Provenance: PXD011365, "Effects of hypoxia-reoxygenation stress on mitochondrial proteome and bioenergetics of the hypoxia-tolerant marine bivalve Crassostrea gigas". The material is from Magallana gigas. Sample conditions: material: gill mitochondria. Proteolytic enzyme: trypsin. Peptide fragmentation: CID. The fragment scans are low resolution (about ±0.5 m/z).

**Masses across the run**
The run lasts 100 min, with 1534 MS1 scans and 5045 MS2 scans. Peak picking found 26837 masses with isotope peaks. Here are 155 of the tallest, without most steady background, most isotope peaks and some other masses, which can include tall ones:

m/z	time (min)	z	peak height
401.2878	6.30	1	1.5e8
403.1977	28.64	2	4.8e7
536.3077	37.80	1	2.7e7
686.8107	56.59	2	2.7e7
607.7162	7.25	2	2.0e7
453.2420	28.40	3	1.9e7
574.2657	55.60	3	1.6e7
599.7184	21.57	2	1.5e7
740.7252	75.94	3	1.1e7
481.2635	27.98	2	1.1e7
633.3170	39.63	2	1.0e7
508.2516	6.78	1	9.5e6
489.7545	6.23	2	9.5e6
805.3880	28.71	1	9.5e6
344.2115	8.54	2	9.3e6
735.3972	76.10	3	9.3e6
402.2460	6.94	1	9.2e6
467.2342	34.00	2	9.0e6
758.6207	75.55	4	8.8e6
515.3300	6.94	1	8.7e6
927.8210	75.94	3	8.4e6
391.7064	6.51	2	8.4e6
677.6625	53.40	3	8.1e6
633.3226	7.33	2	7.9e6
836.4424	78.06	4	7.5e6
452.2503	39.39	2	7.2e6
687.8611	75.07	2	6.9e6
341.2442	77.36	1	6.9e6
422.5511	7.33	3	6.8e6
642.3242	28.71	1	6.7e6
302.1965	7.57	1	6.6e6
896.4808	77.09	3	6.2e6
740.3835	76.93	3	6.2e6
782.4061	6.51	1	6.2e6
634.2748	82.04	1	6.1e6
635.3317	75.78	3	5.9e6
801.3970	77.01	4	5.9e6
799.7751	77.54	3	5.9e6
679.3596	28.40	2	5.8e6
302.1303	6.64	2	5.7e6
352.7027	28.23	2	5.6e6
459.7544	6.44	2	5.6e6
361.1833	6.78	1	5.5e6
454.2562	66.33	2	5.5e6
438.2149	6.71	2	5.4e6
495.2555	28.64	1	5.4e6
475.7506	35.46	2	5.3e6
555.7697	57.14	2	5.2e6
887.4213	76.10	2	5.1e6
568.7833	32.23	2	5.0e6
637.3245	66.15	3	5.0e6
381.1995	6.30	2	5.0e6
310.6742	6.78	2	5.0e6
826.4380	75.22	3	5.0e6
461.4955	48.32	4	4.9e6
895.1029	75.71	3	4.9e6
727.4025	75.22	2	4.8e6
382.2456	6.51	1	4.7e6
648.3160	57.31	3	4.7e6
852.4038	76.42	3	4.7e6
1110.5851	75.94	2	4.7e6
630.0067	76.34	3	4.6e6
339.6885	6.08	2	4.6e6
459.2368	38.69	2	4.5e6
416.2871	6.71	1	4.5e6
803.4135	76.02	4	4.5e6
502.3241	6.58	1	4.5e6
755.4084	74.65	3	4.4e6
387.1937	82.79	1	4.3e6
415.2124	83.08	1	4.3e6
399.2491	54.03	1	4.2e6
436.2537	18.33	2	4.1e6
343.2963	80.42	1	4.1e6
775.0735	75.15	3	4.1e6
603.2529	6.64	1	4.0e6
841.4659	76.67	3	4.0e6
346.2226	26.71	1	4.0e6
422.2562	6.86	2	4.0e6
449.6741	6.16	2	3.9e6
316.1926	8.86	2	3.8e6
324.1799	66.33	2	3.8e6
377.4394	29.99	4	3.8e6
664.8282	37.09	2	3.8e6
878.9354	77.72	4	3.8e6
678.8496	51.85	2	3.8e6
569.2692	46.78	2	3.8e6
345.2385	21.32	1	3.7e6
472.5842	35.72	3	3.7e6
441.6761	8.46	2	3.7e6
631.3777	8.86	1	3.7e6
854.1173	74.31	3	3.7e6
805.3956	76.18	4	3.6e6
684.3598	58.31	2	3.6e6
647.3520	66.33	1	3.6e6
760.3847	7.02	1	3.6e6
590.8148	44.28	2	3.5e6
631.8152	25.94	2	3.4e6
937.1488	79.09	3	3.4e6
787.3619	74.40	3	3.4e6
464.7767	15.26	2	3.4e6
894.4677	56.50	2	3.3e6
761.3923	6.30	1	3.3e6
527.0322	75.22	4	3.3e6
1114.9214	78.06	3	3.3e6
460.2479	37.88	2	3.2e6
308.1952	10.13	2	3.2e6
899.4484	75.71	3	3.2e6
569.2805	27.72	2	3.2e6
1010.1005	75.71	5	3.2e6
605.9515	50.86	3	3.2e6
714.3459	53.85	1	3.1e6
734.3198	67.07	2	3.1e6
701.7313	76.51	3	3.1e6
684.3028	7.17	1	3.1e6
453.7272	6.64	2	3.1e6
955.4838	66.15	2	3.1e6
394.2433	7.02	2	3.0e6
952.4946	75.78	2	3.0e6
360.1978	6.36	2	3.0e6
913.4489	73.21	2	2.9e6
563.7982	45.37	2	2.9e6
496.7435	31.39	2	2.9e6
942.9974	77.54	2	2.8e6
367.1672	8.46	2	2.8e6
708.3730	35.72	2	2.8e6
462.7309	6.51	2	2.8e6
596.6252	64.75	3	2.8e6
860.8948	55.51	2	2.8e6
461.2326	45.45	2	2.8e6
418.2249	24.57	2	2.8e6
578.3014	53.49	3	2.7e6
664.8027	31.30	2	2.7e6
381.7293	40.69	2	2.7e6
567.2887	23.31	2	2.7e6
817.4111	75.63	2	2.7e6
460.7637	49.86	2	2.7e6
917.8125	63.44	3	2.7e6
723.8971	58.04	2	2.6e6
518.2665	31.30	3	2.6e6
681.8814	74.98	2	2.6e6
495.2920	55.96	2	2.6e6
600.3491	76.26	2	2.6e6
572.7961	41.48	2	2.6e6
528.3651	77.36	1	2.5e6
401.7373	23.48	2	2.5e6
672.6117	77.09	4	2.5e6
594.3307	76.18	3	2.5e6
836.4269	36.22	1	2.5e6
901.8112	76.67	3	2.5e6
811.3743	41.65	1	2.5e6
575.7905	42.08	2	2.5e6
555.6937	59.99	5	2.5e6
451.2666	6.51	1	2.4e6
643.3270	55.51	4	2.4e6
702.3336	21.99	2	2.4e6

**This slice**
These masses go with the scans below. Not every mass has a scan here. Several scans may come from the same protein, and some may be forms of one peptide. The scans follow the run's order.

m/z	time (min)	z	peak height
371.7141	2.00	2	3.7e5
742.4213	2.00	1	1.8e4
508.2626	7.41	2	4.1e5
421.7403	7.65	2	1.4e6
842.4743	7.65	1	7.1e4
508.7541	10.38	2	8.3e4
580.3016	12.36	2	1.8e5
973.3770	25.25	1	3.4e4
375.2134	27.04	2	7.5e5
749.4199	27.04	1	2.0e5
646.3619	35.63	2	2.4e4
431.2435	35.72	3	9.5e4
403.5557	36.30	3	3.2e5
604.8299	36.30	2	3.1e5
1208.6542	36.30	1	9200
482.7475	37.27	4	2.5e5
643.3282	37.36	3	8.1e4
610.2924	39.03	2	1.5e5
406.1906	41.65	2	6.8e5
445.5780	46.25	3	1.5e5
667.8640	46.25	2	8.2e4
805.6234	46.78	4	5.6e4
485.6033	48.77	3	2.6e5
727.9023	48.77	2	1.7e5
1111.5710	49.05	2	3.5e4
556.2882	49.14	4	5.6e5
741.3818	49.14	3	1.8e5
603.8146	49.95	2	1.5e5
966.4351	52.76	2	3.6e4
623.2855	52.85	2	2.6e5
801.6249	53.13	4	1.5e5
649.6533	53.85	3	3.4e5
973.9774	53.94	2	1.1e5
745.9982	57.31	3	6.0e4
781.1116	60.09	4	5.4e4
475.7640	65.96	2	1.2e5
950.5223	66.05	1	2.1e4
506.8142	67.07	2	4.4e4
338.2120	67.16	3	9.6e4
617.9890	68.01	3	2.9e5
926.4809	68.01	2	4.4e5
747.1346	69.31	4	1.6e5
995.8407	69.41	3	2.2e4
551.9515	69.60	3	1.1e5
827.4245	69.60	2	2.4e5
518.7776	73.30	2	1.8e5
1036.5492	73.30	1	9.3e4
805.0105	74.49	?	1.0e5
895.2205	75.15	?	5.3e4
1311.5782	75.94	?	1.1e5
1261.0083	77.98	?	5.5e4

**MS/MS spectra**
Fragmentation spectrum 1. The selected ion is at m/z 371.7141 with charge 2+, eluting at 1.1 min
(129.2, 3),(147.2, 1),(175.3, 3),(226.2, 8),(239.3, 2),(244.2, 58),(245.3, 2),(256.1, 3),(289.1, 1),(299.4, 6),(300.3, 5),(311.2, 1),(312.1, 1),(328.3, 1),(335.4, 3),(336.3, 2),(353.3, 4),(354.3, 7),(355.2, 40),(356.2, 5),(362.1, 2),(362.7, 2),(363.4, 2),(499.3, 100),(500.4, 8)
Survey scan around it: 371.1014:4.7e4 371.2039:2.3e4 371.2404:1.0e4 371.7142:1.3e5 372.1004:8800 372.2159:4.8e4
Matches:
* SRSPAPK | very likely, 85%
* other | long shot, 15%
From: Cyclin-L1 (CGI_10010157, K1PJA2, Magallana gigas)
Fragment ions:
147.2 y1
499.3 y5
129.2 y1-H2O
244.2 y2 or b2
500.4 y5+i

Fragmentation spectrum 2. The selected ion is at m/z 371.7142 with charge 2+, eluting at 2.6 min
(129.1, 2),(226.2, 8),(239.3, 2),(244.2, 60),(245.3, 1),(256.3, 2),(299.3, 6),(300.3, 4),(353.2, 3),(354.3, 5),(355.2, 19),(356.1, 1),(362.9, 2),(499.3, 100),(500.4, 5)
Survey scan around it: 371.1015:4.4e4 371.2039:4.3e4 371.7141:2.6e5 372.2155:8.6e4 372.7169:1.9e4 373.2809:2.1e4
Matches:
* SRSPAPK | likely, 80%
* other | long shot, 20%
From: Cyclin-L1 (CGI_10010157, K1PJA2, Magallana gigas), if the peptide is right
Fragment ions:
499.3 y5
129.1 y1-H2O
226.2 b2-H2O or y2-H2O
244.2 y2 or b2
500.4 y5+i

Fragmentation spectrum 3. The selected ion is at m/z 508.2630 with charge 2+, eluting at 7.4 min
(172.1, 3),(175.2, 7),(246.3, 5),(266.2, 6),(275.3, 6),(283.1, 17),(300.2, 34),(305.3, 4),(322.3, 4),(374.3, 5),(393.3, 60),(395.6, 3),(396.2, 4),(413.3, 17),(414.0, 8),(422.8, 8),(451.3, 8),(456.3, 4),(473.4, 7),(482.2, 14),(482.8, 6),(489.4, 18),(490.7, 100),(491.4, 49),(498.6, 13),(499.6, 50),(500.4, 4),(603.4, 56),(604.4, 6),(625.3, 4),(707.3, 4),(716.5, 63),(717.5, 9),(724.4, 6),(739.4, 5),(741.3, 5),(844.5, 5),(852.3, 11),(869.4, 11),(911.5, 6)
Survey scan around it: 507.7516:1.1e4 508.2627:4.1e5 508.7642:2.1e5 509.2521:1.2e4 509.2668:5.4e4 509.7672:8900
Matches:
* NGQINDVQK | near certain, 99%
From: Myotrophin (A0A8W8N0V6, Magallana gigas)
Fragment ions:
275.3 y2
374.3 y3
489.4 y4
603.4 y5
716.5 y6
844.5 y7
422.8 y7^2
451.3 y8^2
172.1 b2
300.2 b3
413.3 b4
741.3 b7
869.4 b8
283.1 b3-NH3
396.2 b4-NH3
625.3 b6-NH3
724.4 b7-NH3
852.3 b8-NH3
499.6 parent-H2O^2
604.4 y5+i
717.5 y6+i

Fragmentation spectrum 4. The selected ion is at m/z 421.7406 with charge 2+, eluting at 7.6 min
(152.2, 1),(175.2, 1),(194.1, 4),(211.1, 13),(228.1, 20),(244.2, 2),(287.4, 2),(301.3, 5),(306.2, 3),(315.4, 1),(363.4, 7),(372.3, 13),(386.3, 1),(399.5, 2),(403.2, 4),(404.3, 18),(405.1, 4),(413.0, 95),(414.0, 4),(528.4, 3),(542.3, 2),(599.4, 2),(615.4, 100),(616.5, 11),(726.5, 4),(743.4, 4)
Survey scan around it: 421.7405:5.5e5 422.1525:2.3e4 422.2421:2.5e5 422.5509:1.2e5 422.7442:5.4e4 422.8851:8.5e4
Matches:
* VQSNIGPK | near certain, 99%
From: Alpha-N-acetylglucosaminidase (A0A8W8IWM4, Magallana gigas)
Fragment ions:
244.2 y2
301.3 y3
528.4 y5
615.4 y6
743.4 y7
372.3 y7^2
228.1 b2
542.3 b5
599.4 b6
726.5 y7-NH3
363.4 y7-H2O^2
211.1 b2-NH3
413.0 parent-H2O^2
616.5 y6+i

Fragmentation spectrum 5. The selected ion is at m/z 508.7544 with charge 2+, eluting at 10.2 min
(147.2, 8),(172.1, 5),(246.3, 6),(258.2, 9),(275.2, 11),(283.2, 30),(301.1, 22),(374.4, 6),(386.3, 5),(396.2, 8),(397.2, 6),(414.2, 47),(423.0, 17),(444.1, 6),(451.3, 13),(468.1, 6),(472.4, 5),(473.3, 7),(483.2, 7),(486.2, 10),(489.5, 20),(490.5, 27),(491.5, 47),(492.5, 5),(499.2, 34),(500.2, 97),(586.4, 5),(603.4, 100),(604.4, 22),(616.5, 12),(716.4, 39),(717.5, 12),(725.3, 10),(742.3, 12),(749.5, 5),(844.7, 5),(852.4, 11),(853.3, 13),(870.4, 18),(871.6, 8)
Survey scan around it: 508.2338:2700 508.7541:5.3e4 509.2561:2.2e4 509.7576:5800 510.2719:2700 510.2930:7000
Against scan 3, this peptide measures about 0.98 Da heavier. The peaks in common include that scan's y2, y3, y4, y5, y6, y7^2 and y8^2.
Matches:
* N(+0.98)GQINDVQK | near certain, 98%
From: Myotrophin (A0A8W8N0V6, Magallana gigas)
Fragment ions:
147.2 y1
275.2 y2
374.4 y3
489.5 y4
603.4 y5
716.4 y6
423.0 y7^2
451.3 y8^2
301.1 b3
414.2 b4
742.3 b7
870.4 b8
258.2 y2-NH3
586.4 y5-NH3
283.2 b3-H2O
396.2 b4-H2O
725.3 b7-NH3
852.4 b8-H2O
853.3 b8-NH3
386.3 a4
604.4 y5+i
717.5 y6+i
871.6 b8+i

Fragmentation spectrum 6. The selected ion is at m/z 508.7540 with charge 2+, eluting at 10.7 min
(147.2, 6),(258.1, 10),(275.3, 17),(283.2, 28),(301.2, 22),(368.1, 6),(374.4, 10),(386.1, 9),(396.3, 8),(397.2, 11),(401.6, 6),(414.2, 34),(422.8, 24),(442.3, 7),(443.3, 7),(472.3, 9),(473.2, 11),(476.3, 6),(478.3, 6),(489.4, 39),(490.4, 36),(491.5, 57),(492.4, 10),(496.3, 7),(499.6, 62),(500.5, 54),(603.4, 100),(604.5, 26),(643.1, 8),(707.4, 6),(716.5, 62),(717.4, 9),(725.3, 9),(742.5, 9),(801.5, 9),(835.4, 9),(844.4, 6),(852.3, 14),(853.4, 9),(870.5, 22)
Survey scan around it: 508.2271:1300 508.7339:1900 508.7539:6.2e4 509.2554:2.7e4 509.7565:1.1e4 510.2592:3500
The same precursor as scan 5 and at about the same time. The peaks in common include that scan's b8, y1, y2, y3, y4, y5, y6 and y7^2.
Matches:
* N(+0.98)GQINDVQK | near certain, 98%
From: Myotrophin (A0A8W8N0V6, Magallana gigas)
Fragment ions:
147.2 y1
275.3 y2
374.4 y3
489.4 y4
603.4 y5
716.5 y6
844.4 y7
422.8 y7^2
301.2 b3
414.2 b4
742.5 b7
870.5 b8
472.3 y4-NH3
442.3 y8-H2O^2
283.2 b3-H2O
396.3 b4-H2O
397.2 b4-NH3
499.6 parent-H2O^2
604.5 y5+i
717.4 y6+i

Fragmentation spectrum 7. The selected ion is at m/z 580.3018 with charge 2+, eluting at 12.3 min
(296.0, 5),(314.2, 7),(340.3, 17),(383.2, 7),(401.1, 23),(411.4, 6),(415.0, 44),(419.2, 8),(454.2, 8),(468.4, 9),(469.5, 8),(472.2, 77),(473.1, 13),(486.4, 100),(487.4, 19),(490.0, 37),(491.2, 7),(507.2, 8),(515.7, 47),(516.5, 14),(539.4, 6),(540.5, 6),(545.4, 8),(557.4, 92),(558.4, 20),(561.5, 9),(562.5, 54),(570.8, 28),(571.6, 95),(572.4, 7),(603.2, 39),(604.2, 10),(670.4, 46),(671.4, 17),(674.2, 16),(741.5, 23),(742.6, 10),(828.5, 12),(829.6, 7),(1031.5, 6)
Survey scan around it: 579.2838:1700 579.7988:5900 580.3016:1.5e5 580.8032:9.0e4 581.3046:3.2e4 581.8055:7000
Matches:
* (+42.01)-SSDSALAPNKK | near certain, 99%
From: Cytochrome c oxidase assembly factor 6-like protein (A0A8W8HXI4, Magallana gigas)
Fragment ions:
486.4 y4
557.4 y5
670.4 y6
741.5 y7
828.5 y8
415.0 y8^2
515.7 y10^2
419.2 b4
603.2 b6
674.2 b7
468.4 y4-H2O
539.4 y5-H2O
540.5 y5-NH3
314.2 b3-H2O
401.1 b4-H2O
472.2 b5-H2O or y9^2
571.6 parent-H2O^2
487.4 y4+i
558.4 y5+i
604.2 b6+i
671.4 y6+i
742.6 y7+i
829.6 y8+i

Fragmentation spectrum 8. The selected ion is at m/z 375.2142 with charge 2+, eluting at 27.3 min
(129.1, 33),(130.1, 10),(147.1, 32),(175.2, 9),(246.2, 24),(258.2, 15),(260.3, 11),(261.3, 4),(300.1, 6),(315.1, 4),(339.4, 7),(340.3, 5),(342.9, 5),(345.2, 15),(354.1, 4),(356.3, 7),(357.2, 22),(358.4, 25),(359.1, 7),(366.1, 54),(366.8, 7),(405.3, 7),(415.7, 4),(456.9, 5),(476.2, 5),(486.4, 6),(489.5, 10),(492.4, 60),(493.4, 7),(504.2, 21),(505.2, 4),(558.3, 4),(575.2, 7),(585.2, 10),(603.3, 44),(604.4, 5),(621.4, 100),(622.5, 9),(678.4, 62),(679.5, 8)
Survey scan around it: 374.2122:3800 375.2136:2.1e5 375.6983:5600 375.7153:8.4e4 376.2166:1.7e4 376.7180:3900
Matches:
* AGEFVVK | near certain, 99%
From: Alpha-N-acetylglucosaminidase (A0A8W8IWM4, Magallana gigas)
Fragment ions:
147.1 y1
246.2 y2
345.2 y3
492.4 y4
621.4 y5
678.4 y6
129.1 b2
258.2 b3
405.3 b4
504.2 b5
603.3 b6
486.4 b5-H2O
476.2 a5
366.1 parent-H2O^2
493.4 y4+i
505.2 b5+i
622.5 y5+i
679.5 y6+i

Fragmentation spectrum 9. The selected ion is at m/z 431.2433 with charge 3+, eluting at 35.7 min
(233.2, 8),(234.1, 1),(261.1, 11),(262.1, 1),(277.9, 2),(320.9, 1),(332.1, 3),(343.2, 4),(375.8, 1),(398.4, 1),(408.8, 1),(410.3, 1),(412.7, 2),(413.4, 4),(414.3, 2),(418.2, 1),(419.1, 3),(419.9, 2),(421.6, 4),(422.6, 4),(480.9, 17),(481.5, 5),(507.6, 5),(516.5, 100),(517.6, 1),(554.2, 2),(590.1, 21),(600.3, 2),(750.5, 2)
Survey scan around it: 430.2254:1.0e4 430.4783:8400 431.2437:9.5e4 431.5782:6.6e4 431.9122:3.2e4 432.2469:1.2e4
Matches:
* IFAPLPHTGNPK | very likely, 90%
From: Cystatin B-like protein (CGI_10013578, D7EZH1, Magallana gigas)
Fragment ions:
480.9 y9^2
590.1 y11^2
261.1 b2
332.1 b3
233.2 a2
516.5 y10^2 or y5

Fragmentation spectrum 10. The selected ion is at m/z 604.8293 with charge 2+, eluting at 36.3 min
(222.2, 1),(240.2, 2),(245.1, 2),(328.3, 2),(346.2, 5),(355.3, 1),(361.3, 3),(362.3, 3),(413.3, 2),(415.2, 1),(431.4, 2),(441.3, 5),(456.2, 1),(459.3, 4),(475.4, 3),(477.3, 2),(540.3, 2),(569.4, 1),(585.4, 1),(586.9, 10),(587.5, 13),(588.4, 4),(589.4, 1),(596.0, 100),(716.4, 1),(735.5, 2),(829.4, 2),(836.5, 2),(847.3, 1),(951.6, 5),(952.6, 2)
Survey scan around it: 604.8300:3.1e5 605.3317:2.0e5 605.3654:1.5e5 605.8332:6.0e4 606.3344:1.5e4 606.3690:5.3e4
Matches:
* EKDTFLINTK | near certain, 99%
From: Alpha-N-acetylglucosaminidase (A0A8W8IWM4, Magallana gigas)
Fragment ions:
362.3 y3
475.4 y4
836.5 y7
951.6 y8
540.3 y9^2
240.2 b2-H2O
716.4 b6-H2O
829.4 b7-H2O
596.0 parent-H2O^2
952.6 y8+i

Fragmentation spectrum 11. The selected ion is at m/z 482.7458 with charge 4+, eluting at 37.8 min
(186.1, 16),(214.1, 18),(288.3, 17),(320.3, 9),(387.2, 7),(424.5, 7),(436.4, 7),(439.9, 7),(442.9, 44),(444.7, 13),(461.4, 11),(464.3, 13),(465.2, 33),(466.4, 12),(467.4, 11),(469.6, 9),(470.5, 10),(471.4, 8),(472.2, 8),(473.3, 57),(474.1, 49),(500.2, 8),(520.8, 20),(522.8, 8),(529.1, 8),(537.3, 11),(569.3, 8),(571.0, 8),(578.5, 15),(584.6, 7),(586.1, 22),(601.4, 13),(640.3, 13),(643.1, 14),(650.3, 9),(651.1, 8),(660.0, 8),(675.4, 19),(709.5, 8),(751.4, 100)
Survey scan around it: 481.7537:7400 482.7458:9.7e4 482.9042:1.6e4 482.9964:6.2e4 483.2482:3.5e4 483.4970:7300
Matches:
* YRPLNEDGVSSEGIVHR | very likely, 90%
From: Cysteine-rich motor neuron 1 protein (A0A8W8LQ27, Magallana gigas)
Fragment ions:
442.9 y8^2
520.8 y10^2
578.5 y11^2
643.1 y12^2
537.3 y15^3
320.3 b2
387.2 b6^2
444.7 b7^2
473.3 b8^2
522.8 b9^2
569.3 y11-H2O^2
464.3 b8-H2O^2

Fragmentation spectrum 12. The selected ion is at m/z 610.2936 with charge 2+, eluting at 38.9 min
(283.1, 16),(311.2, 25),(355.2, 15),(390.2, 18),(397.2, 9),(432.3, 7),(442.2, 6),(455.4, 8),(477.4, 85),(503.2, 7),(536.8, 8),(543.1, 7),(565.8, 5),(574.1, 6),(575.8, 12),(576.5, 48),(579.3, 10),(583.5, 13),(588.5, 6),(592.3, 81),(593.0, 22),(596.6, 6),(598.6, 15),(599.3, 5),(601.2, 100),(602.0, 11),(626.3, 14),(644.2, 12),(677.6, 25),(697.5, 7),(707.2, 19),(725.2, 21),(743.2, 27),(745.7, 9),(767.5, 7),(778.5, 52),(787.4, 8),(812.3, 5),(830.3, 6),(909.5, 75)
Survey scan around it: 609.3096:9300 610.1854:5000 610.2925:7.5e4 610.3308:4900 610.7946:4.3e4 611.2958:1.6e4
Matches:
* FYMTTVSTNR | near certain, 99%
From: SH3 domain-binding glutamic acid-rich-like protein 3 (CGI_10007141, K1P8D9, Magallana gigas)
Fragment ions:
390.2 y3
477.4 y4
576.5 y5
677.6 y6
778.5 y7
909.5 y8
455.4 y8^2
536.8 y9^2
311.2 b2
442.2 b3
543.1 b4
644.2 b5
743.2 b6
830.3 b7
626.3 b5-H2O
812.3 b7-H2O
283.1 a2
601.2 parent-H2O^2

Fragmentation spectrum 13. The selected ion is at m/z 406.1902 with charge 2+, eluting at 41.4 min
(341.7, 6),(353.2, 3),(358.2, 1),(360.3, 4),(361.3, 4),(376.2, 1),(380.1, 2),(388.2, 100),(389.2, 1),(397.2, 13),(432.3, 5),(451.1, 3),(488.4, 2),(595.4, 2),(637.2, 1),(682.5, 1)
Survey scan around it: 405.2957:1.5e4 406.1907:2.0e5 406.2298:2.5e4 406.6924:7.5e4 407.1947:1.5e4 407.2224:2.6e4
Matches: unassigned

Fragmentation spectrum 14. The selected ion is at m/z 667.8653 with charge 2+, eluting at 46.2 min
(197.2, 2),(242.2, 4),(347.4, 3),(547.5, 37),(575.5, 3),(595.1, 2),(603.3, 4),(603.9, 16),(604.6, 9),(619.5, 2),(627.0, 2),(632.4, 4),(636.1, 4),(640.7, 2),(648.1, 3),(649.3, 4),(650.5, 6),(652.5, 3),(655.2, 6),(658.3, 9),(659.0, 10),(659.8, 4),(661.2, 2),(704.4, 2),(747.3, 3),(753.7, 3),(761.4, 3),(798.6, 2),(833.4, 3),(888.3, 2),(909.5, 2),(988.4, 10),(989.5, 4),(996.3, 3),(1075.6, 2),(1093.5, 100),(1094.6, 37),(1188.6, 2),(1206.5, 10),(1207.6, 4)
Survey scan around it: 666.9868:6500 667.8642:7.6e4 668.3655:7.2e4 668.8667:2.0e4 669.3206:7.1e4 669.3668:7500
Matches:
* KIPYEEIDLSK | near certain, 99%
From: SH3 domain-binding glutamic acid-rich-like protein 3 (CGI_10007141, K1P8D9, Magallana gigas)
Fragment ions:
347.4 y3
704.4 y6
833.4 y7
996.3 y8
1093.5 y9
547.5 y9^2
1206.5 y10
603.9 y10^2
242.2 b2
988.4 b8
1075.6 y9-H2O
603.3 a5
659.0 parent-H2O^2
989.5 b8+i
1094.6 y9+i
1207.6 y10+i

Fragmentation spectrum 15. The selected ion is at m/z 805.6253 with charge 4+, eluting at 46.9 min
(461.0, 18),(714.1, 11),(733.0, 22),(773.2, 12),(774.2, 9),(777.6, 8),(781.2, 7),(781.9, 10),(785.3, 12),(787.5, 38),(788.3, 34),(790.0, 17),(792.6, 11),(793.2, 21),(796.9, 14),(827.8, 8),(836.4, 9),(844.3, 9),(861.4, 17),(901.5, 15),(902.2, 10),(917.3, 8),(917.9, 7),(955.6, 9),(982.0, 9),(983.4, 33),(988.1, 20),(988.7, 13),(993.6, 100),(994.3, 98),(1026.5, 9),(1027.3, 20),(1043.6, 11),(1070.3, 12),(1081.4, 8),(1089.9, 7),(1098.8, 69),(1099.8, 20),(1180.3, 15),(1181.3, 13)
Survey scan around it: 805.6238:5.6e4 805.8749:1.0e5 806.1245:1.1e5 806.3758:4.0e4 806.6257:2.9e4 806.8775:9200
Matches:
* LQNDENFYGSSYM(+15.99)EQQAYDKPVHLAQK | near certain, 99%
From: Uncharacterized protein (CGI_10028568, K1Q359, Magallana gigas)
Fragment ions:
792.6 y7
461.0 y8^2
827.8 y14^2
901.5 y15^2
983.4 y16^2
1026.5 y17^2
1070.3 y18^2
1098.8 y19^2
733.0 y19^3
1180.3 y20^2
787.5 y20^3
836.4 y21^3
917.3 y23^3
955.6 y24^3
993.6 y25^3
861.4 b7
1081.4 b9
781.2 y20-H2O^3
844.3 b7-NH3
714.1 b6 or y18^3

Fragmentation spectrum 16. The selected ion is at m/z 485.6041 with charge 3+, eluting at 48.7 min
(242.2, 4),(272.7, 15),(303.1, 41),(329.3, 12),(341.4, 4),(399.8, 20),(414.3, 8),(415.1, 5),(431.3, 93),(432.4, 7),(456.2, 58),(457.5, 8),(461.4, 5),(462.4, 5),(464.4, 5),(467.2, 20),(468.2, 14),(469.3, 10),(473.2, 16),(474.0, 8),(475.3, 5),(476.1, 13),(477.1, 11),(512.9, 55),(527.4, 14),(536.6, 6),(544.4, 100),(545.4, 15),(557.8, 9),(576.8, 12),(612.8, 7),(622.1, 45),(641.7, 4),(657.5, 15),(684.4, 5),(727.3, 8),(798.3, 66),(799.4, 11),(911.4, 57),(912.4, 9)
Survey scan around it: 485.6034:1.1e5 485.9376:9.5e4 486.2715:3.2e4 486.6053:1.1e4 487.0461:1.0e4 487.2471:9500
Matches:
* VLQGAEEAILQQR | near certain, 99%
From: Synaptojanin-2-binding protein (A0A8W8HTQ7, Magallana gigas)
Fragment ions:
303.1 y2
431.3 y3
544.4 y4
272.7 y4^2
657.5 y5
329.3 y5^2
557.8 y10^2
622.1 y11^2
341.4 b3
727.3 b7
798.3 b8
399.8 b8^2
911.4 b9
456.2 b9^2
512.9 b10^2
576.8 b11^2
414.3 y3-NH3
527.4 y4-NH3
612.8 y11-H2O^2
432.4 y3+i
545.4 y4+i
799.4 b8+i
912.4 b9+i

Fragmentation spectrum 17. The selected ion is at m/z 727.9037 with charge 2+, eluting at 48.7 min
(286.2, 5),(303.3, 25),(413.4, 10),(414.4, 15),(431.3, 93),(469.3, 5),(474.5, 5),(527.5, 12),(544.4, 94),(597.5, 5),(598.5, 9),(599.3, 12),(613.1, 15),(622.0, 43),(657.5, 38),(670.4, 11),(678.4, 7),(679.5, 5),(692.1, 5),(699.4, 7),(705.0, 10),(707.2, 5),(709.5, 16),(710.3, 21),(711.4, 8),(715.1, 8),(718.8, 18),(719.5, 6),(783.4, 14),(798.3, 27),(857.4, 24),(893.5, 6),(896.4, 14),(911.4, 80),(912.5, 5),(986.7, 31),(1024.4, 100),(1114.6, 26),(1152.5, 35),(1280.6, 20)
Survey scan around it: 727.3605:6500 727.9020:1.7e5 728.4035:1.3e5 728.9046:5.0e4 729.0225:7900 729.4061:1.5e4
Same neutral mass as scan 16, in a different charge state and at about the same time. Recurring here: scan 16's b8, b9, y2, y3, y4, y5 and y11^2.
Matches:
* VLQGAEEAILQQR | near certain, 99%
From: Synaptojanin-2-binding protein (A0A8W8HTQ7, Magallana gigas)
Fragment ions:
303.3 y2
431.3 y3
544.4 y4
657.5 y5
857.4 y7
986.7 y8
1114.6 y10
622.0 y11^2
678.4 y12^2
469.3 b5
598.5 b6
798.3 b8
911.4 b9
1024.4 b10
1152.5 b11
1280.6 b12
286.2 y2-NH3
413.4 y3-H2O
709.5 b7-H2O
710.3 b7-NH3
893.5 b9-H2O
699.4 a7
718.8 parent-H2O^2
912.5 b9+i

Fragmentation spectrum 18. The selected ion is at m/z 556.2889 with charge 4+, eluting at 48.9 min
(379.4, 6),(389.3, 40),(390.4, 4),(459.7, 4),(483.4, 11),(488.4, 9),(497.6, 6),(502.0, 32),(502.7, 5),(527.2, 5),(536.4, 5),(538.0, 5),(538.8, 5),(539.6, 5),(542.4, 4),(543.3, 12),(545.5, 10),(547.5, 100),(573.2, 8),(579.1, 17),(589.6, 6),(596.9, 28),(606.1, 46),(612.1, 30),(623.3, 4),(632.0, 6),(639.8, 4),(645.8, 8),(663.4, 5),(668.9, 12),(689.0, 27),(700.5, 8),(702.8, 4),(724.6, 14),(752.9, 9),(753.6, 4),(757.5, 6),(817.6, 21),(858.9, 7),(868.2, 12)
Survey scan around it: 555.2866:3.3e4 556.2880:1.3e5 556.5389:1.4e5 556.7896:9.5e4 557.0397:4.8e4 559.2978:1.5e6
Matches:
* VTHNEAVQHFVNAGETVTLR | very likely, 90%
From: Synaptojanin-2-binding protein (A0A8W8HTQ7, Magallana gigas)
Fragment ions:
389.3 y3
488.4 y4
589.6 y5
632.0 b11^2
689.0 b12^2
724.6 b13^2
483.4 b13^3
752.9 b14^2
817.6 b15^2
545.5 b15^3
868.2 b16^2
579.1 b16^3
612.1 b17^3
700.5 y6-H2O
757.5 y7-H2O
573.2 b10-H2O^2 or b16-H2O^3
390.4 y3+i

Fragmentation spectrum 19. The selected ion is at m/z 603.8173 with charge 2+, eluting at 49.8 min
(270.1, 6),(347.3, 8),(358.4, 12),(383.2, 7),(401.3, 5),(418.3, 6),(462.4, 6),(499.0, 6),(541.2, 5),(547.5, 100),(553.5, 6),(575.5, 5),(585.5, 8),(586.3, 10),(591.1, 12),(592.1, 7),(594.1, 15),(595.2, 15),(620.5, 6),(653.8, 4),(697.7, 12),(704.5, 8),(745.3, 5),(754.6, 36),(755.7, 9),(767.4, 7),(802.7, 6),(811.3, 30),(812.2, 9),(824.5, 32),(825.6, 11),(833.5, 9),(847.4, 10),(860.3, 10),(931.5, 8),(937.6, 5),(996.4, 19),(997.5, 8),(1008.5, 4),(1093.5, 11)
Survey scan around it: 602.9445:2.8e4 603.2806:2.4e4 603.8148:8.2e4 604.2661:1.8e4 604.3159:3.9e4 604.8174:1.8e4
Compared with scan 14, this peptide measures about 128.10 Da lighter. Shared peaks include scan 14's y3, y6, y7, y8, y9 and y9^2. Shifted by that mass: that scan's b8 to 860.3 (b7 here).
Matches:
* IPYEEIDLSK | near certain, 98%
From: SH3 domain-binding glutamic acid-rich-like protein 3 (CGI_10007141, K1P8D9, Magallana gigas)
Fragment ions:
347.3 y3
462.4 y4
575.5 y5
704.5 y6
833.5 y7
996.4 y8
499.0 y8^2
1093.5 y9
547.5 y9^2
745.3 b6
860.3 b7
595.2 parent-H2O^2
997.5 y8+i

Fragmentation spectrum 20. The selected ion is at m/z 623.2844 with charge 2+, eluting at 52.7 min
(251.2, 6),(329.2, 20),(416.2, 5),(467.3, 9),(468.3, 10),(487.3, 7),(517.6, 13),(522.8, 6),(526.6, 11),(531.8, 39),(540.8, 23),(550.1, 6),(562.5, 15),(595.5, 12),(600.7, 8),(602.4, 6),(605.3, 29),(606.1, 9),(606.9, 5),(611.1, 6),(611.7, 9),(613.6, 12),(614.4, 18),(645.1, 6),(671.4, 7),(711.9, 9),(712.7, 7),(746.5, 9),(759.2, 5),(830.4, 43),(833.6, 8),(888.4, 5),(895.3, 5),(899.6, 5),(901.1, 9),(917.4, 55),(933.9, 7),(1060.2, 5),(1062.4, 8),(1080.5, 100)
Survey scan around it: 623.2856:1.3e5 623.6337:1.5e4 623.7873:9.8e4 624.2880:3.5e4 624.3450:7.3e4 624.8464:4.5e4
Matches:
* GKTAEDDLSYF | near certain, 99%
From: Cystatin B-like protein (CGI_10013578, D7EZH1, Magallana gigas)
Fragment ions:
329.2 y2
416.2 y3
759.2 y6
888.4 y7
487.3 b5
602.4 b6
830.4 b8
917.4 b9
1080.5 b10
540.8 b10^2
899.6 b9-H2O
1062.4 b10-H2O
531.8 b10-H2O^2
614.4 parent-H2O^2

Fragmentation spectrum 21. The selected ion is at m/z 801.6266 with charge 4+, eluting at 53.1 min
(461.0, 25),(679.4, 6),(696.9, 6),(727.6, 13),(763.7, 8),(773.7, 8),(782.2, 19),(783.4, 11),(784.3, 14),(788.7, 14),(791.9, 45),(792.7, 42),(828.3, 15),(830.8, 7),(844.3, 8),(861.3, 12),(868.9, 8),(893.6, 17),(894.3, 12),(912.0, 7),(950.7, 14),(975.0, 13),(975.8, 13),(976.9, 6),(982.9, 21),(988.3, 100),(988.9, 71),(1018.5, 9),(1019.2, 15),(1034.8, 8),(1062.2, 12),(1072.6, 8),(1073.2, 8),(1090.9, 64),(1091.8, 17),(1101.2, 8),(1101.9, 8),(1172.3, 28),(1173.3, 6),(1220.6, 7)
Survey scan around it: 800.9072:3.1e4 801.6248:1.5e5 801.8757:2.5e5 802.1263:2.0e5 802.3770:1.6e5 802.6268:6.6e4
Against scan 15, this peptide measures about 15.99 Da lighter. Recurring here: that scan's b7 and y8^2. Shifted by that mass, divided by the ion's charge: that scan's y15^2 to 893.6, y16^2 to 975.0, y17^2 to 1018.5, y18^2 to 1062.2, y19^2 to 1090.9.
Matches:
* LQNDENFYGSSYMEQQAYDKPVHLAQK | near certain, 99%
From: Uncharacterized protein (CGI_10028568, K1Q359, Magallana gigas)
Fragment ions:
461.0 y8^2
763.7 y13^2
828.3 y14^2
893.6 y15^2
975.0 y16^2
1018.5 y17^2
679.4 y17^3
1062.2 y18^2
1090.9 y19^2
727.6 y19^3
1172.3 y20^2
868.9 y22^3
912.0 y23^3
988.3 y25^3
861.3 b7
844.3 b7-NH3

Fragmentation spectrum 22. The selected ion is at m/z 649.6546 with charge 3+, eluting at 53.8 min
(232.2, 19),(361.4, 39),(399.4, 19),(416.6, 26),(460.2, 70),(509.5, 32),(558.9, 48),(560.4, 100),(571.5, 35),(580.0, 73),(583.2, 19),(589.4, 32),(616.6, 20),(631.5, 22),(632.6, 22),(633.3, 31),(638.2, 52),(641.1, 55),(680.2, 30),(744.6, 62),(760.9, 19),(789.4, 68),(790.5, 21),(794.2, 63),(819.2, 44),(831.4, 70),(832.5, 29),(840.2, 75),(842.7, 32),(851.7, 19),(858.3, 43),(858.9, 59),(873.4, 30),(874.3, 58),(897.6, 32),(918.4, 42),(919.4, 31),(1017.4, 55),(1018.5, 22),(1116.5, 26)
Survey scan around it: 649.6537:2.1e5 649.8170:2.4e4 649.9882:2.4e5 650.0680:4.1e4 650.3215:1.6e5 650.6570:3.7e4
Matches:
* FVEEQGVEVVNQEVEGR | near certain, 99%
From: Myotrophin (A0A8W8N0V6, Magallana gigas)
Fragment ions:
232.2 y2
460.2 y4
589.4 y5
831.4 y7
416.6 y7^2
580.0 y10^2
633.3 b5
789.4 b7
918.4 b8
1017.4 b9
509.5 b9^2
1116.5 b10
558.9 b10^2
680.2 b12^2
744.6 b13^2
794.2 b14^2
858.3 b15^2
790.5 b7+i
832.5 y7+i
919.4 b8+i
1018.5 b9+i

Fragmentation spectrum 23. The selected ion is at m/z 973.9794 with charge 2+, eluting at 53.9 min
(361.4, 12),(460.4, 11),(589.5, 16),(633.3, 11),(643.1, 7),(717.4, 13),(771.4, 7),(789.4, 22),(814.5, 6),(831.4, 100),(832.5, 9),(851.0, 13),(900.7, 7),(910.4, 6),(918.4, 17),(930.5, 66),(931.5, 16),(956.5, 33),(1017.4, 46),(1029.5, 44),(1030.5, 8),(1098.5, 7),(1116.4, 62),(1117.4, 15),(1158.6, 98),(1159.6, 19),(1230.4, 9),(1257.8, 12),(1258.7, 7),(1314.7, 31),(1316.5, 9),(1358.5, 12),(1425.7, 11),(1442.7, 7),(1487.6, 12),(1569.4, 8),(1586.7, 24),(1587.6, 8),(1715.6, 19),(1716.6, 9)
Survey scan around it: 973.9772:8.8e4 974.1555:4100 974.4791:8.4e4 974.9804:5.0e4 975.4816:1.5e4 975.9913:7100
Same neutral mass as scan 22, in a different charge state and at about the same time. Shared peaks include scan 22's b5, b7, b8, b9, b10, y4, y5 and y7.
Matches:
* FVEEQGVEVVNQEVEGR | near certain, 99%
From: Myotrophin (A0A8W8N0V6, Magallana gigas)
Fragment ions:
361.4 y3
460.4 y4
589.5 y5
717.4 y6
831.4 y7
930.5 y8
1029.5 y9
1158.6 y10
1257.8 y11
1314.7 y12
1442.7 y13
851.0 y15^2
900.7 y16^2
633.3 b5
789.4 b7
918.4 b8
1017.4 b9
1116.4 b10
1230.4 b11
1358.5 b12
1487.6 b13
1586.7 b14
1715.6 b15
814.5 y7-NH3
1425.7 y13-NH3
771.4 b7-H2O
1098.5 b10-H2O
832.5 y7+i
931.5 y8+i
1030.5 y9+i
1117.4 b10+i
1159.6 y10+i
1258.7 y11+i
1587.6 b14+i
1716.6 b15+i

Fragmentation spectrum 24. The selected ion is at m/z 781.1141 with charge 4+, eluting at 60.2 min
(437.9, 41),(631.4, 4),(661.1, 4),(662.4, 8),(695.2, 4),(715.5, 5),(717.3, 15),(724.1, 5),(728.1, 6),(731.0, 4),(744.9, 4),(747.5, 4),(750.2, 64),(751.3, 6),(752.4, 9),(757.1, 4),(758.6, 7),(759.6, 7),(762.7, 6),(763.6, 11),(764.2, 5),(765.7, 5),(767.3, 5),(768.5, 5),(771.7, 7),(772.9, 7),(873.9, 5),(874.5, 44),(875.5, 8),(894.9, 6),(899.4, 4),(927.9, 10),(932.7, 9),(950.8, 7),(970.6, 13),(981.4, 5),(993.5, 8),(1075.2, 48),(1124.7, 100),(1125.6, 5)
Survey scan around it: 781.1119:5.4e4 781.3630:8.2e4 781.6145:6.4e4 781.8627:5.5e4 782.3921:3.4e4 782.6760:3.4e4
Matches:
* NFIMVHTEDDEEPKGDQYVPDGGYIPR | toss-up, 60%
* other | toss-up, 40%
From: Thioredoxin domain-containing protein 12 (A0A8W8MRQ9, Magallana gigas), if the peptide is right
Fragment ions:
662.4 y6
874.5 y8
437.9 y8^2
731.0 b12^2
993.5 b17^2
1075.2 b18^2
1124.7 b19^2
750.2 b19^3
717.3 b18^3 or y19^3
875.5 y8+i

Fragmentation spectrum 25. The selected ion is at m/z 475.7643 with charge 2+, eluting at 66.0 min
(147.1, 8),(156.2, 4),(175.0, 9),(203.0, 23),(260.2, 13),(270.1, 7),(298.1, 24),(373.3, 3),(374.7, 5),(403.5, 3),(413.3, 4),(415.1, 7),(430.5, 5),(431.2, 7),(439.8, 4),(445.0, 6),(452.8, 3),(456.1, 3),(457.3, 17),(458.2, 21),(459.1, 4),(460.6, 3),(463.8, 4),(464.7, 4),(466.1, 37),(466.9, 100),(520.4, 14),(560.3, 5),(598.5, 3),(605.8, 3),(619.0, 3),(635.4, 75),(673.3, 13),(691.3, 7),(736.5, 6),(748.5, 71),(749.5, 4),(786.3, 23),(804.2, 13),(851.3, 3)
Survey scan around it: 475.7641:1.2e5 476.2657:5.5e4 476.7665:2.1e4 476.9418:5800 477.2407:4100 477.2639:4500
Matches:
* DSLDFILK | near certain, 99%
From: Uncharacterized protein (CGI_10028568, K1Q359, Magallana gigas)
Fragment ions:
147.1 y1
260.2 y2
373.3 y3
520.4 y4
635.4 y5
748.5 y6
374.7 y6^2
203.0 b2
431.2 b4
691.3 b6
298.1 b3-H2O
413.3 b4-H2O
560.3 b5-H2O
673.3 b6-H2O
786.3 b7-H2O
175.0 a2
466.9 parent-H2O^2
749.5 y6+i

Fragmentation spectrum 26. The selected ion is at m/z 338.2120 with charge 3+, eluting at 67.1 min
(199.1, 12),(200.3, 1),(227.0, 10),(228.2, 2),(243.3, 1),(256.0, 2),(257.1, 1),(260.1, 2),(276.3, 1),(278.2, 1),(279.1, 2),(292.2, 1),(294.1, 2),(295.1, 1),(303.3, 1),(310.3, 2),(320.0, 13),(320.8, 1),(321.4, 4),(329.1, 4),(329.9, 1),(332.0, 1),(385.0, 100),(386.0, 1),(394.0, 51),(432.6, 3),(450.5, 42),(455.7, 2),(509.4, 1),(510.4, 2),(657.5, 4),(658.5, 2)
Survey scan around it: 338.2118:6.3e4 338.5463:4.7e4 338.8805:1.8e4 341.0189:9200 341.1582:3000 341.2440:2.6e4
Matches:
* LLEFLHLK | near certain, 99%
From: SH3 domain-binding glutamic acid-rich-like protein 3 (CGI_10007141, K1P8D9, Magallana gigas)
Fragment ions:
657.5 y5
329.1 y5^2
394.0 y6^2
450.5 y7^2
227.0 b2
385.0 y6-H2O^2
199.1 a2 or y3^2
658.5 y5+i

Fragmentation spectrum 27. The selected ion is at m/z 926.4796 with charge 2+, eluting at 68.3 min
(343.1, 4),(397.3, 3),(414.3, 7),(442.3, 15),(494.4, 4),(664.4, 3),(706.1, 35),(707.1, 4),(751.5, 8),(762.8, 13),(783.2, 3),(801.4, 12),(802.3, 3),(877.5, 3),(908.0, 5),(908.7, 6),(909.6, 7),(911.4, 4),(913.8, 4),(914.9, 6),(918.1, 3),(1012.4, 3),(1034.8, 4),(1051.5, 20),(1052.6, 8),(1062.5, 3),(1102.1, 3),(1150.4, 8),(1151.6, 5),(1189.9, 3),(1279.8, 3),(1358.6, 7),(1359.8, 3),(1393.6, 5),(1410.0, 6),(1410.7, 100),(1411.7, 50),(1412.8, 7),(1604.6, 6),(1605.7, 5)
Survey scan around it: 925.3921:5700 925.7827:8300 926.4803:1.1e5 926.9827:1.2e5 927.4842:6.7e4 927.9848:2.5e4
Matches:
* GGVDIPYVQGDSGIFVTK | very likely, 90%
From: Synaptojanin-2-binding protein (A0A8W8HTQ7, Magallana gigas)
Fragment ions:
494.4 y4
664.4 y6
751.5 y7
1051.5 y10
1150.4 y11
1410.7 y13
706.1 y13^2
762.8 y14^2
442.3 b5
801.4 b8
1358.6 b14
1604.6 b16
1393.6 y13-NH3
783.2 b8-H2O
911.4 b9-H2O
414.3 a5
802.3 b8+i
1052.6 y10+i
1151.6 y11+i
1359.8 b14+i
1411.7 y13+i
1605.7 b16+i

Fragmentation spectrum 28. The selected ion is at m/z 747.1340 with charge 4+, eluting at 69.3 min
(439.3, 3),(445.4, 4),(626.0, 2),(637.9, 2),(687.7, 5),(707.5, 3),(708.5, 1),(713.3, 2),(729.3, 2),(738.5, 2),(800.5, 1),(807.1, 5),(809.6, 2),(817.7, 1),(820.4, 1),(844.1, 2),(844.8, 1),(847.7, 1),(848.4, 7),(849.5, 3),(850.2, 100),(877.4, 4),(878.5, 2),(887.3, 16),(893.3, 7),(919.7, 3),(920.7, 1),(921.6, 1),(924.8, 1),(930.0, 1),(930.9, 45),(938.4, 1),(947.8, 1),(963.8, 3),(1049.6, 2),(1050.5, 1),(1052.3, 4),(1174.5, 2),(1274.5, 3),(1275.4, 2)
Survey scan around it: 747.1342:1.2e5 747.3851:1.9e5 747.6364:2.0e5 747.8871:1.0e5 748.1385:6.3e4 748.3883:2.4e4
Matches:
* PVIEPPSEFDEKDEPKVTAGIFDIGQK | near certain, 99%
From: Uncharacterized protein (CGI_10015848, K1Q412, Magallana gigas)
Fragment ions:
445.4 y4
707.5 y6
877.4 y8
1049.6 y10
687.7 y13^2
626.0 y17^3
850.2 y23^3
930.9 y25^3
439.3 b4
807.1 b14^2
919.7 b16^2
708.5 y6+i
878.5 y8+i
1050.5 y10+i

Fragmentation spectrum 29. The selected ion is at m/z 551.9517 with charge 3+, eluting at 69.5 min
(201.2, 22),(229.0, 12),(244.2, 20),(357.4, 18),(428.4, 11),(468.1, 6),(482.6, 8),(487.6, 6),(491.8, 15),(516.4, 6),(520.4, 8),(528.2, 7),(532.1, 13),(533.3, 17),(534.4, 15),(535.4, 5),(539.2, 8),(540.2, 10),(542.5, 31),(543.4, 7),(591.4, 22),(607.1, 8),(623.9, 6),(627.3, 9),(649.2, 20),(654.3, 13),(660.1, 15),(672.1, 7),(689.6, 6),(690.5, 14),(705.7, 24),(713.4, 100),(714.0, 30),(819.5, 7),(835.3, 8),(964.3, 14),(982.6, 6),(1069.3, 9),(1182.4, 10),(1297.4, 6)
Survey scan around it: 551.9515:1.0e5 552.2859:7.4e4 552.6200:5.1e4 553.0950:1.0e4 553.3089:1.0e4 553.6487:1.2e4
Matches:
* DIADASVYEVYALPK | near certain, 99%
From: 40S ribosomal protein S26 (A0A8W8LIQ3, Magallana gigas)
Fragment ions:
244.2 y2
357.4 y3
428.4 y4
591.4 y5
690.5 y6
819.5 y7
982.6 y8
491.8 y8^2
713.4 y13^2
229.0 b2
835.3 b8
964.3 b9
1297.4 b12
649.2 b12^2
468.1 b5-H2O
654.3 b7-H2O
201.2 a2

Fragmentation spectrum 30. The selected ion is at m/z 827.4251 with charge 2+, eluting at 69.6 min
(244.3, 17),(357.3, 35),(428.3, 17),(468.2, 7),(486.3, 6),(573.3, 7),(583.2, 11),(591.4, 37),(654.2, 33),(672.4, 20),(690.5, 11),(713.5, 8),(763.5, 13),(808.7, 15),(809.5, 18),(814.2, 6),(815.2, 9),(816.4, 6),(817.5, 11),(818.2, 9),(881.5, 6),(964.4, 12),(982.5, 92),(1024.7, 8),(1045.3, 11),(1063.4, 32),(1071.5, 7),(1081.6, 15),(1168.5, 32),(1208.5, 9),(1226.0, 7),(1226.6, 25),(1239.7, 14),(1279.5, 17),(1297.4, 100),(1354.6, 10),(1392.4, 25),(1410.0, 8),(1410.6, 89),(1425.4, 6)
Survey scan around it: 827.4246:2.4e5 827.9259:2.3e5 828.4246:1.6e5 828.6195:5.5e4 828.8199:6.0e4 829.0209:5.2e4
The same neutral mass as scan 29, at another charge and at about the same time. The peaks in common include scan 29's b12, y2, y3, y4, y5, y6, y8 and y13^2.
Matches:
* DIADASVYEVYALPK | near certain, 99%
From: 40S ribosomal protein S26 (A0A8W8LIQ3, Magallana gigas)
Fragment ions:
244.3 y2
357.3 y3
428.3 y4
591.4 y5
690.5 y6
982.5 y8
1081.6 y9
1168.5 y10
1239.7 y11
1354.6 y12
713.5 y13^2
486.3 b5
672.4 b7
964.4 b9
1063.4 b10
1226.6 b11
1297.4 b12
1410.6 b13
468.2 b5-H2O
654.2 b7-H2O
817.5 b8-H2O
1045.3 b10-H2O
1208.5 b11-H2O
1279.5 b12-H2O
818.2 parent-H2O^2

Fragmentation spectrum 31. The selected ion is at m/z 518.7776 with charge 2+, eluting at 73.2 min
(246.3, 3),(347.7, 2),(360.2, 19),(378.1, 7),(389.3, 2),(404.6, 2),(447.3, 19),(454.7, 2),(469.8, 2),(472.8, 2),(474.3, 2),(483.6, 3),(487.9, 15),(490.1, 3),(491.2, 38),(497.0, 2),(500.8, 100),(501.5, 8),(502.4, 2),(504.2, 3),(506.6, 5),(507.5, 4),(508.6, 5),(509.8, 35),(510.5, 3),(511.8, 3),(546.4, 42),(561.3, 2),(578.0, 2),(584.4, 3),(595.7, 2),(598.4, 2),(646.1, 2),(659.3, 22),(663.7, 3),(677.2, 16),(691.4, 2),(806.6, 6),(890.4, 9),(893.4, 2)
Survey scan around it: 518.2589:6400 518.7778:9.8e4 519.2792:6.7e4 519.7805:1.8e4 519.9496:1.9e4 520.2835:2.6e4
Matches:
* (+42.01)-TSFIWNVK | near certain, 99%
From: Myotrophin (A0A8W8N0V6, Magallana gigas)
Fragment ions:
360.2 y3
546.4 y4
659.3 y5
893.4 y7
447.3 y7^2
378.1 b3
491.2 b4
677.2 b5
890.4 b7
509.8 parent-H2O^2

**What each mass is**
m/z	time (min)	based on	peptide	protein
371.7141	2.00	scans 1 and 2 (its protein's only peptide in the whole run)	SRSPAPK	Cyclin-L1 (K1PJA2) (rests on one peptide)
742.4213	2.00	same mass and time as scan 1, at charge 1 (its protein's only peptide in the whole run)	SRSPAPK	Cyclin-L1 (K1PJA2) (rests on one peptide)
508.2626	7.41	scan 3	NGQINDVQK	Myotrophin (A0A8W8N0V6)
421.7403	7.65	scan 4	VQSNIGPK	Alpha-N-acetylglucosaminidase (A0A8W8IWM4)
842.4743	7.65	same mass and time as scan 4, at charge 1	VQSNIGPK	Alpha-N-acetylglucosaminidase (A0A8W8IWM4)
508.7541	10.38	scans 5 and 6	N(+0.98)GQINDVQK	Myotrophin (A0A8W8N0V6)
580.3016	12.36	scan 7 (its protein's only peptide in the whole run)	(+42.01)-SSDSALAPNKK	Cytochrome c oxidase assembly factor 6-like protein (A0A8W8HXI4) (rests on one peptide)
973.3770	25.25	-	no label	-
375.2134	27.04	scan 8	AGEFVVK	Alpha-N-acetylglucosaminidase (A0A8W8IWM4)
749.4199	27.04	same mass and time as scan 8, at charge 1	AGEFVVK	Alpha-N-acetylglucosaminidase (A0A8W8IWM4)
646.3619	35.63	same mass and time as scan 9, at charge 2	IFAPLPHTGNPK	Cystatin B-like protein (D7EZH1)
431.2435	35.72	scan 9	IFAPLPHTGNPK	Cystatin B-like protein (D7EZH1)
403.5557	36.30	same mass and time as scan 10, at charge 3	EKDTFLINTK	Alpha-N-acetylglucosaminidase (A0A8W8IWM4)
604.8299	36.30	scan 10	EKDTFLINTK	Alpha-N-acetylglucosaminidase (A0A8W8IWM4)
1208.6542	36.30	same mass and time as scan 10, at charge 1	EKDTFLINTK	Alpha-N-acetylglucosaminidase (A0A8W8IWM4)
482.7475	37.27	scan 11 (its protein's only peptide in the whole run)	YRPLNEDGVSSEGIVHR	Cysteine-rich motor neuron 1 protein (A0A8W8LQ27) (rests on one peptide)
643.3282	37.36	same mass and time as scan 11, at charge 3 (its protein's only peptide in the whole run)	YRPLNEDGVSSEGIVHR	Cysteine-rich motor neuron 1 protein (A0A8W8LQ27) (rests on one peptide)
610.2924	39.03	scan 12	FYMTTVSTNR	SH3 domain-binding glutamic acid-rich-like protein 3 (K1P8D9)
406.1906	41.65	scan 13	no label	-
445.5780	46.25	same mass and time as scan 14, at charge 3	KIPYEEIDLSK	SH3 domain-binding glutamic acid-rich-like protein 3 (K1P8D9)
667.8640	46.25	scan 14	KIPYEEIDLSK	SH3 domain-binding glutamic acid-rich-like protein 3 (K1P8D9)
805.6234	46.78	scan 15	LQNDENFYGSSYM(+15.99)EQQAYDKPVHLAQK	Uncharacterized protein (K1Q359)
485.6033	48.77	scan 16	VLQGAEEAILQQR	Synaptojanin-2-binding protein (A0A8W8HTQ7)
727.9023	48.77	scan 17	VLQGAEEAILQQR	Synaptojanin-2-binding protein (A0A8W8HTQ7)
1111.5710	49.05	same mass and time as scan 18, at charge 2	VTHNEAVQHFVNAGETVTLR	Synaptojanin-2-binding protein (A0A8W8HTQ7)
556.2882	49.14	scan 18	VTHNEAVQHFVNAGETVTLR	Synaptojanin-2-binding protein (A0A8W8HTQ7)
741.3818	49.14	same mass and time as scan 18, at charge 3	VTHNEAVQHFVNAGETVTLR	Synaptojanin-2-binding protein (A0A8W8HTQ7)
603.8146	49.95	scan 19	IPYEEIDLSK	SH3 domain-binding glutamic acid-rich-like protein 3 (K1P8D9)
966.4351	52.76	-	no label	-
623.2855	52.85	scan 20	GKTAEDDLSYF	Cystatin B-like protein (D7EZH1)
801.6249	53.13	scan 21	LQNDENFYGSSYMEQQAYDKPVHLAQK	Uncharacterized protein (K1Q359)
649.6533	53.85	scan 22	FVEEQGVEVVNQEVEGR	Myotrophin (A0A8W8N0V6)
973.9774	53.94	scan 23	FVEEQGVEVVNQEVEGR	Myotrophin (A0A8W8N0V6)
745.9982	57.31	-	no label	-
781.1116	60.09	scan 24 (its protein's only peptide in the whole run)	NFIMVHTEDDEEPKGDQYVPDGGYIPR (uncertain)	Thioredoxin domain-containing protein 12 (A0A8W8MRQ9), if the peptide is right (rests on one peptide)
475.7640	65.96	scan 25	DSLDFILK	Uncharacterized protein (K1Q359)
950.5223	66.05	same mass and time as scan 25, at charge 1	DSLDFILK	Uncharacterized protein (K1Q359)
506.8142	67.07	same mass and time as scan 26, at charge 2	LLEFLHLK	SH3 domain-binding glutamic acid-rich-like protein 3 (K1P8D9)
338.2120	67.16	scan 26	LLEFLHLK	SH3 domain-binding glutamic acid-rich-like protein 3 (K1P8D9)
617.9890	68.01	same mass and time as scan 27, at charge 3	GGVDIPYVQGDSGIFVTK	Synaptojanin-2-binding protein (A0A8W8HTQ7)
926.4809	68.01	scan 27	GGVDIPYVQGDSGIFVTK	Synaptojanin-2-binding protein (A0A8W8HTQ7)
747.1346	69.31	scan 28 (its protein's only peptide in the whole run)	PVIEPPSEFDEKDEPKVTAGIFDIGQK	Uncharacterized protein (K1Q412) (rests on one peptide)
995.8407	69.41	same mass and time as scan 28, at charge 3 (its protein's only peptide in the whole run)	PVIEPPSEFDEKDEPKVTAGIFDIGQK	Uncharacterized protein (K1Q412) (rests on one peptide)
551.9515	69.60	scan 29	DIADASVYEVYALPK	40S ribosomal protein S26 (A0A8W8LIQ3)
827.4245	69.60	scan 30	DIADASVYEVYALPK	40S ribosomal protein S26 (A0A8W8LIQ3)
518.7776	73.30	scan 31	(+42.01)-TSFIWNVK	Myotrophin (A0A8W8N0V6)
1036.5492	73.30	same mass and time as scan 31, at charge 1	(+42.01)-TSFIWNVK	Myotrophin (A0A8W8N0V6)
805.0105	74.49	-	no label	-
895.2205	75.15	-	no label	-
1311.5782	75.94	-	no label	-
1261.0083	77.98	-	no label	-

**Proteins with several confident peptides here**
- Scans 3, 5, 6, 22, 23 and 31: 3 peptides of Myotrophin (A0A8W8N0V6, Magallana gigas). These scans cover residues 2-35 of its 117 residues.
- Scans 4, 8 and 10: 3 peptides of Alpha-N-acetylglucosaminidase (A0A8W8IWM4, Magallana gigas). These scans cover residues 70-94 of its 848 residues.
- Scans 9 and 20: 2 peptides of Cystatin B-like protein (CGI_10013578, D7EZH1, Magallana gigas). These scans cover residues 68-79 and 87-97 of its 97 residues.
- Scans 12, 14, 19 and 26: 4 peptides of SH3 domain-binding glutamic acid-rich-like protein 3 (CGI_10007141, K1P8D9, Magallana gigas). These scans cover residues 5-14, 31-41 and 85-92 of its 92 residues.
- Scans 15, 21 and 25: 2 peptides of Uncharacterized protein (CGI_10028568, K1Q359, Magallana gigas). These scans cover residues 14-40 and 70-77 of its 167 residues.
- Scans 16, 17, 18 and 27: 3 peptides of Synaptojanin-2-binding protein (A0A8W8HTQ7, Magallana gigas). These scans cover residues 28-45 and 75-107 of its 165 residues.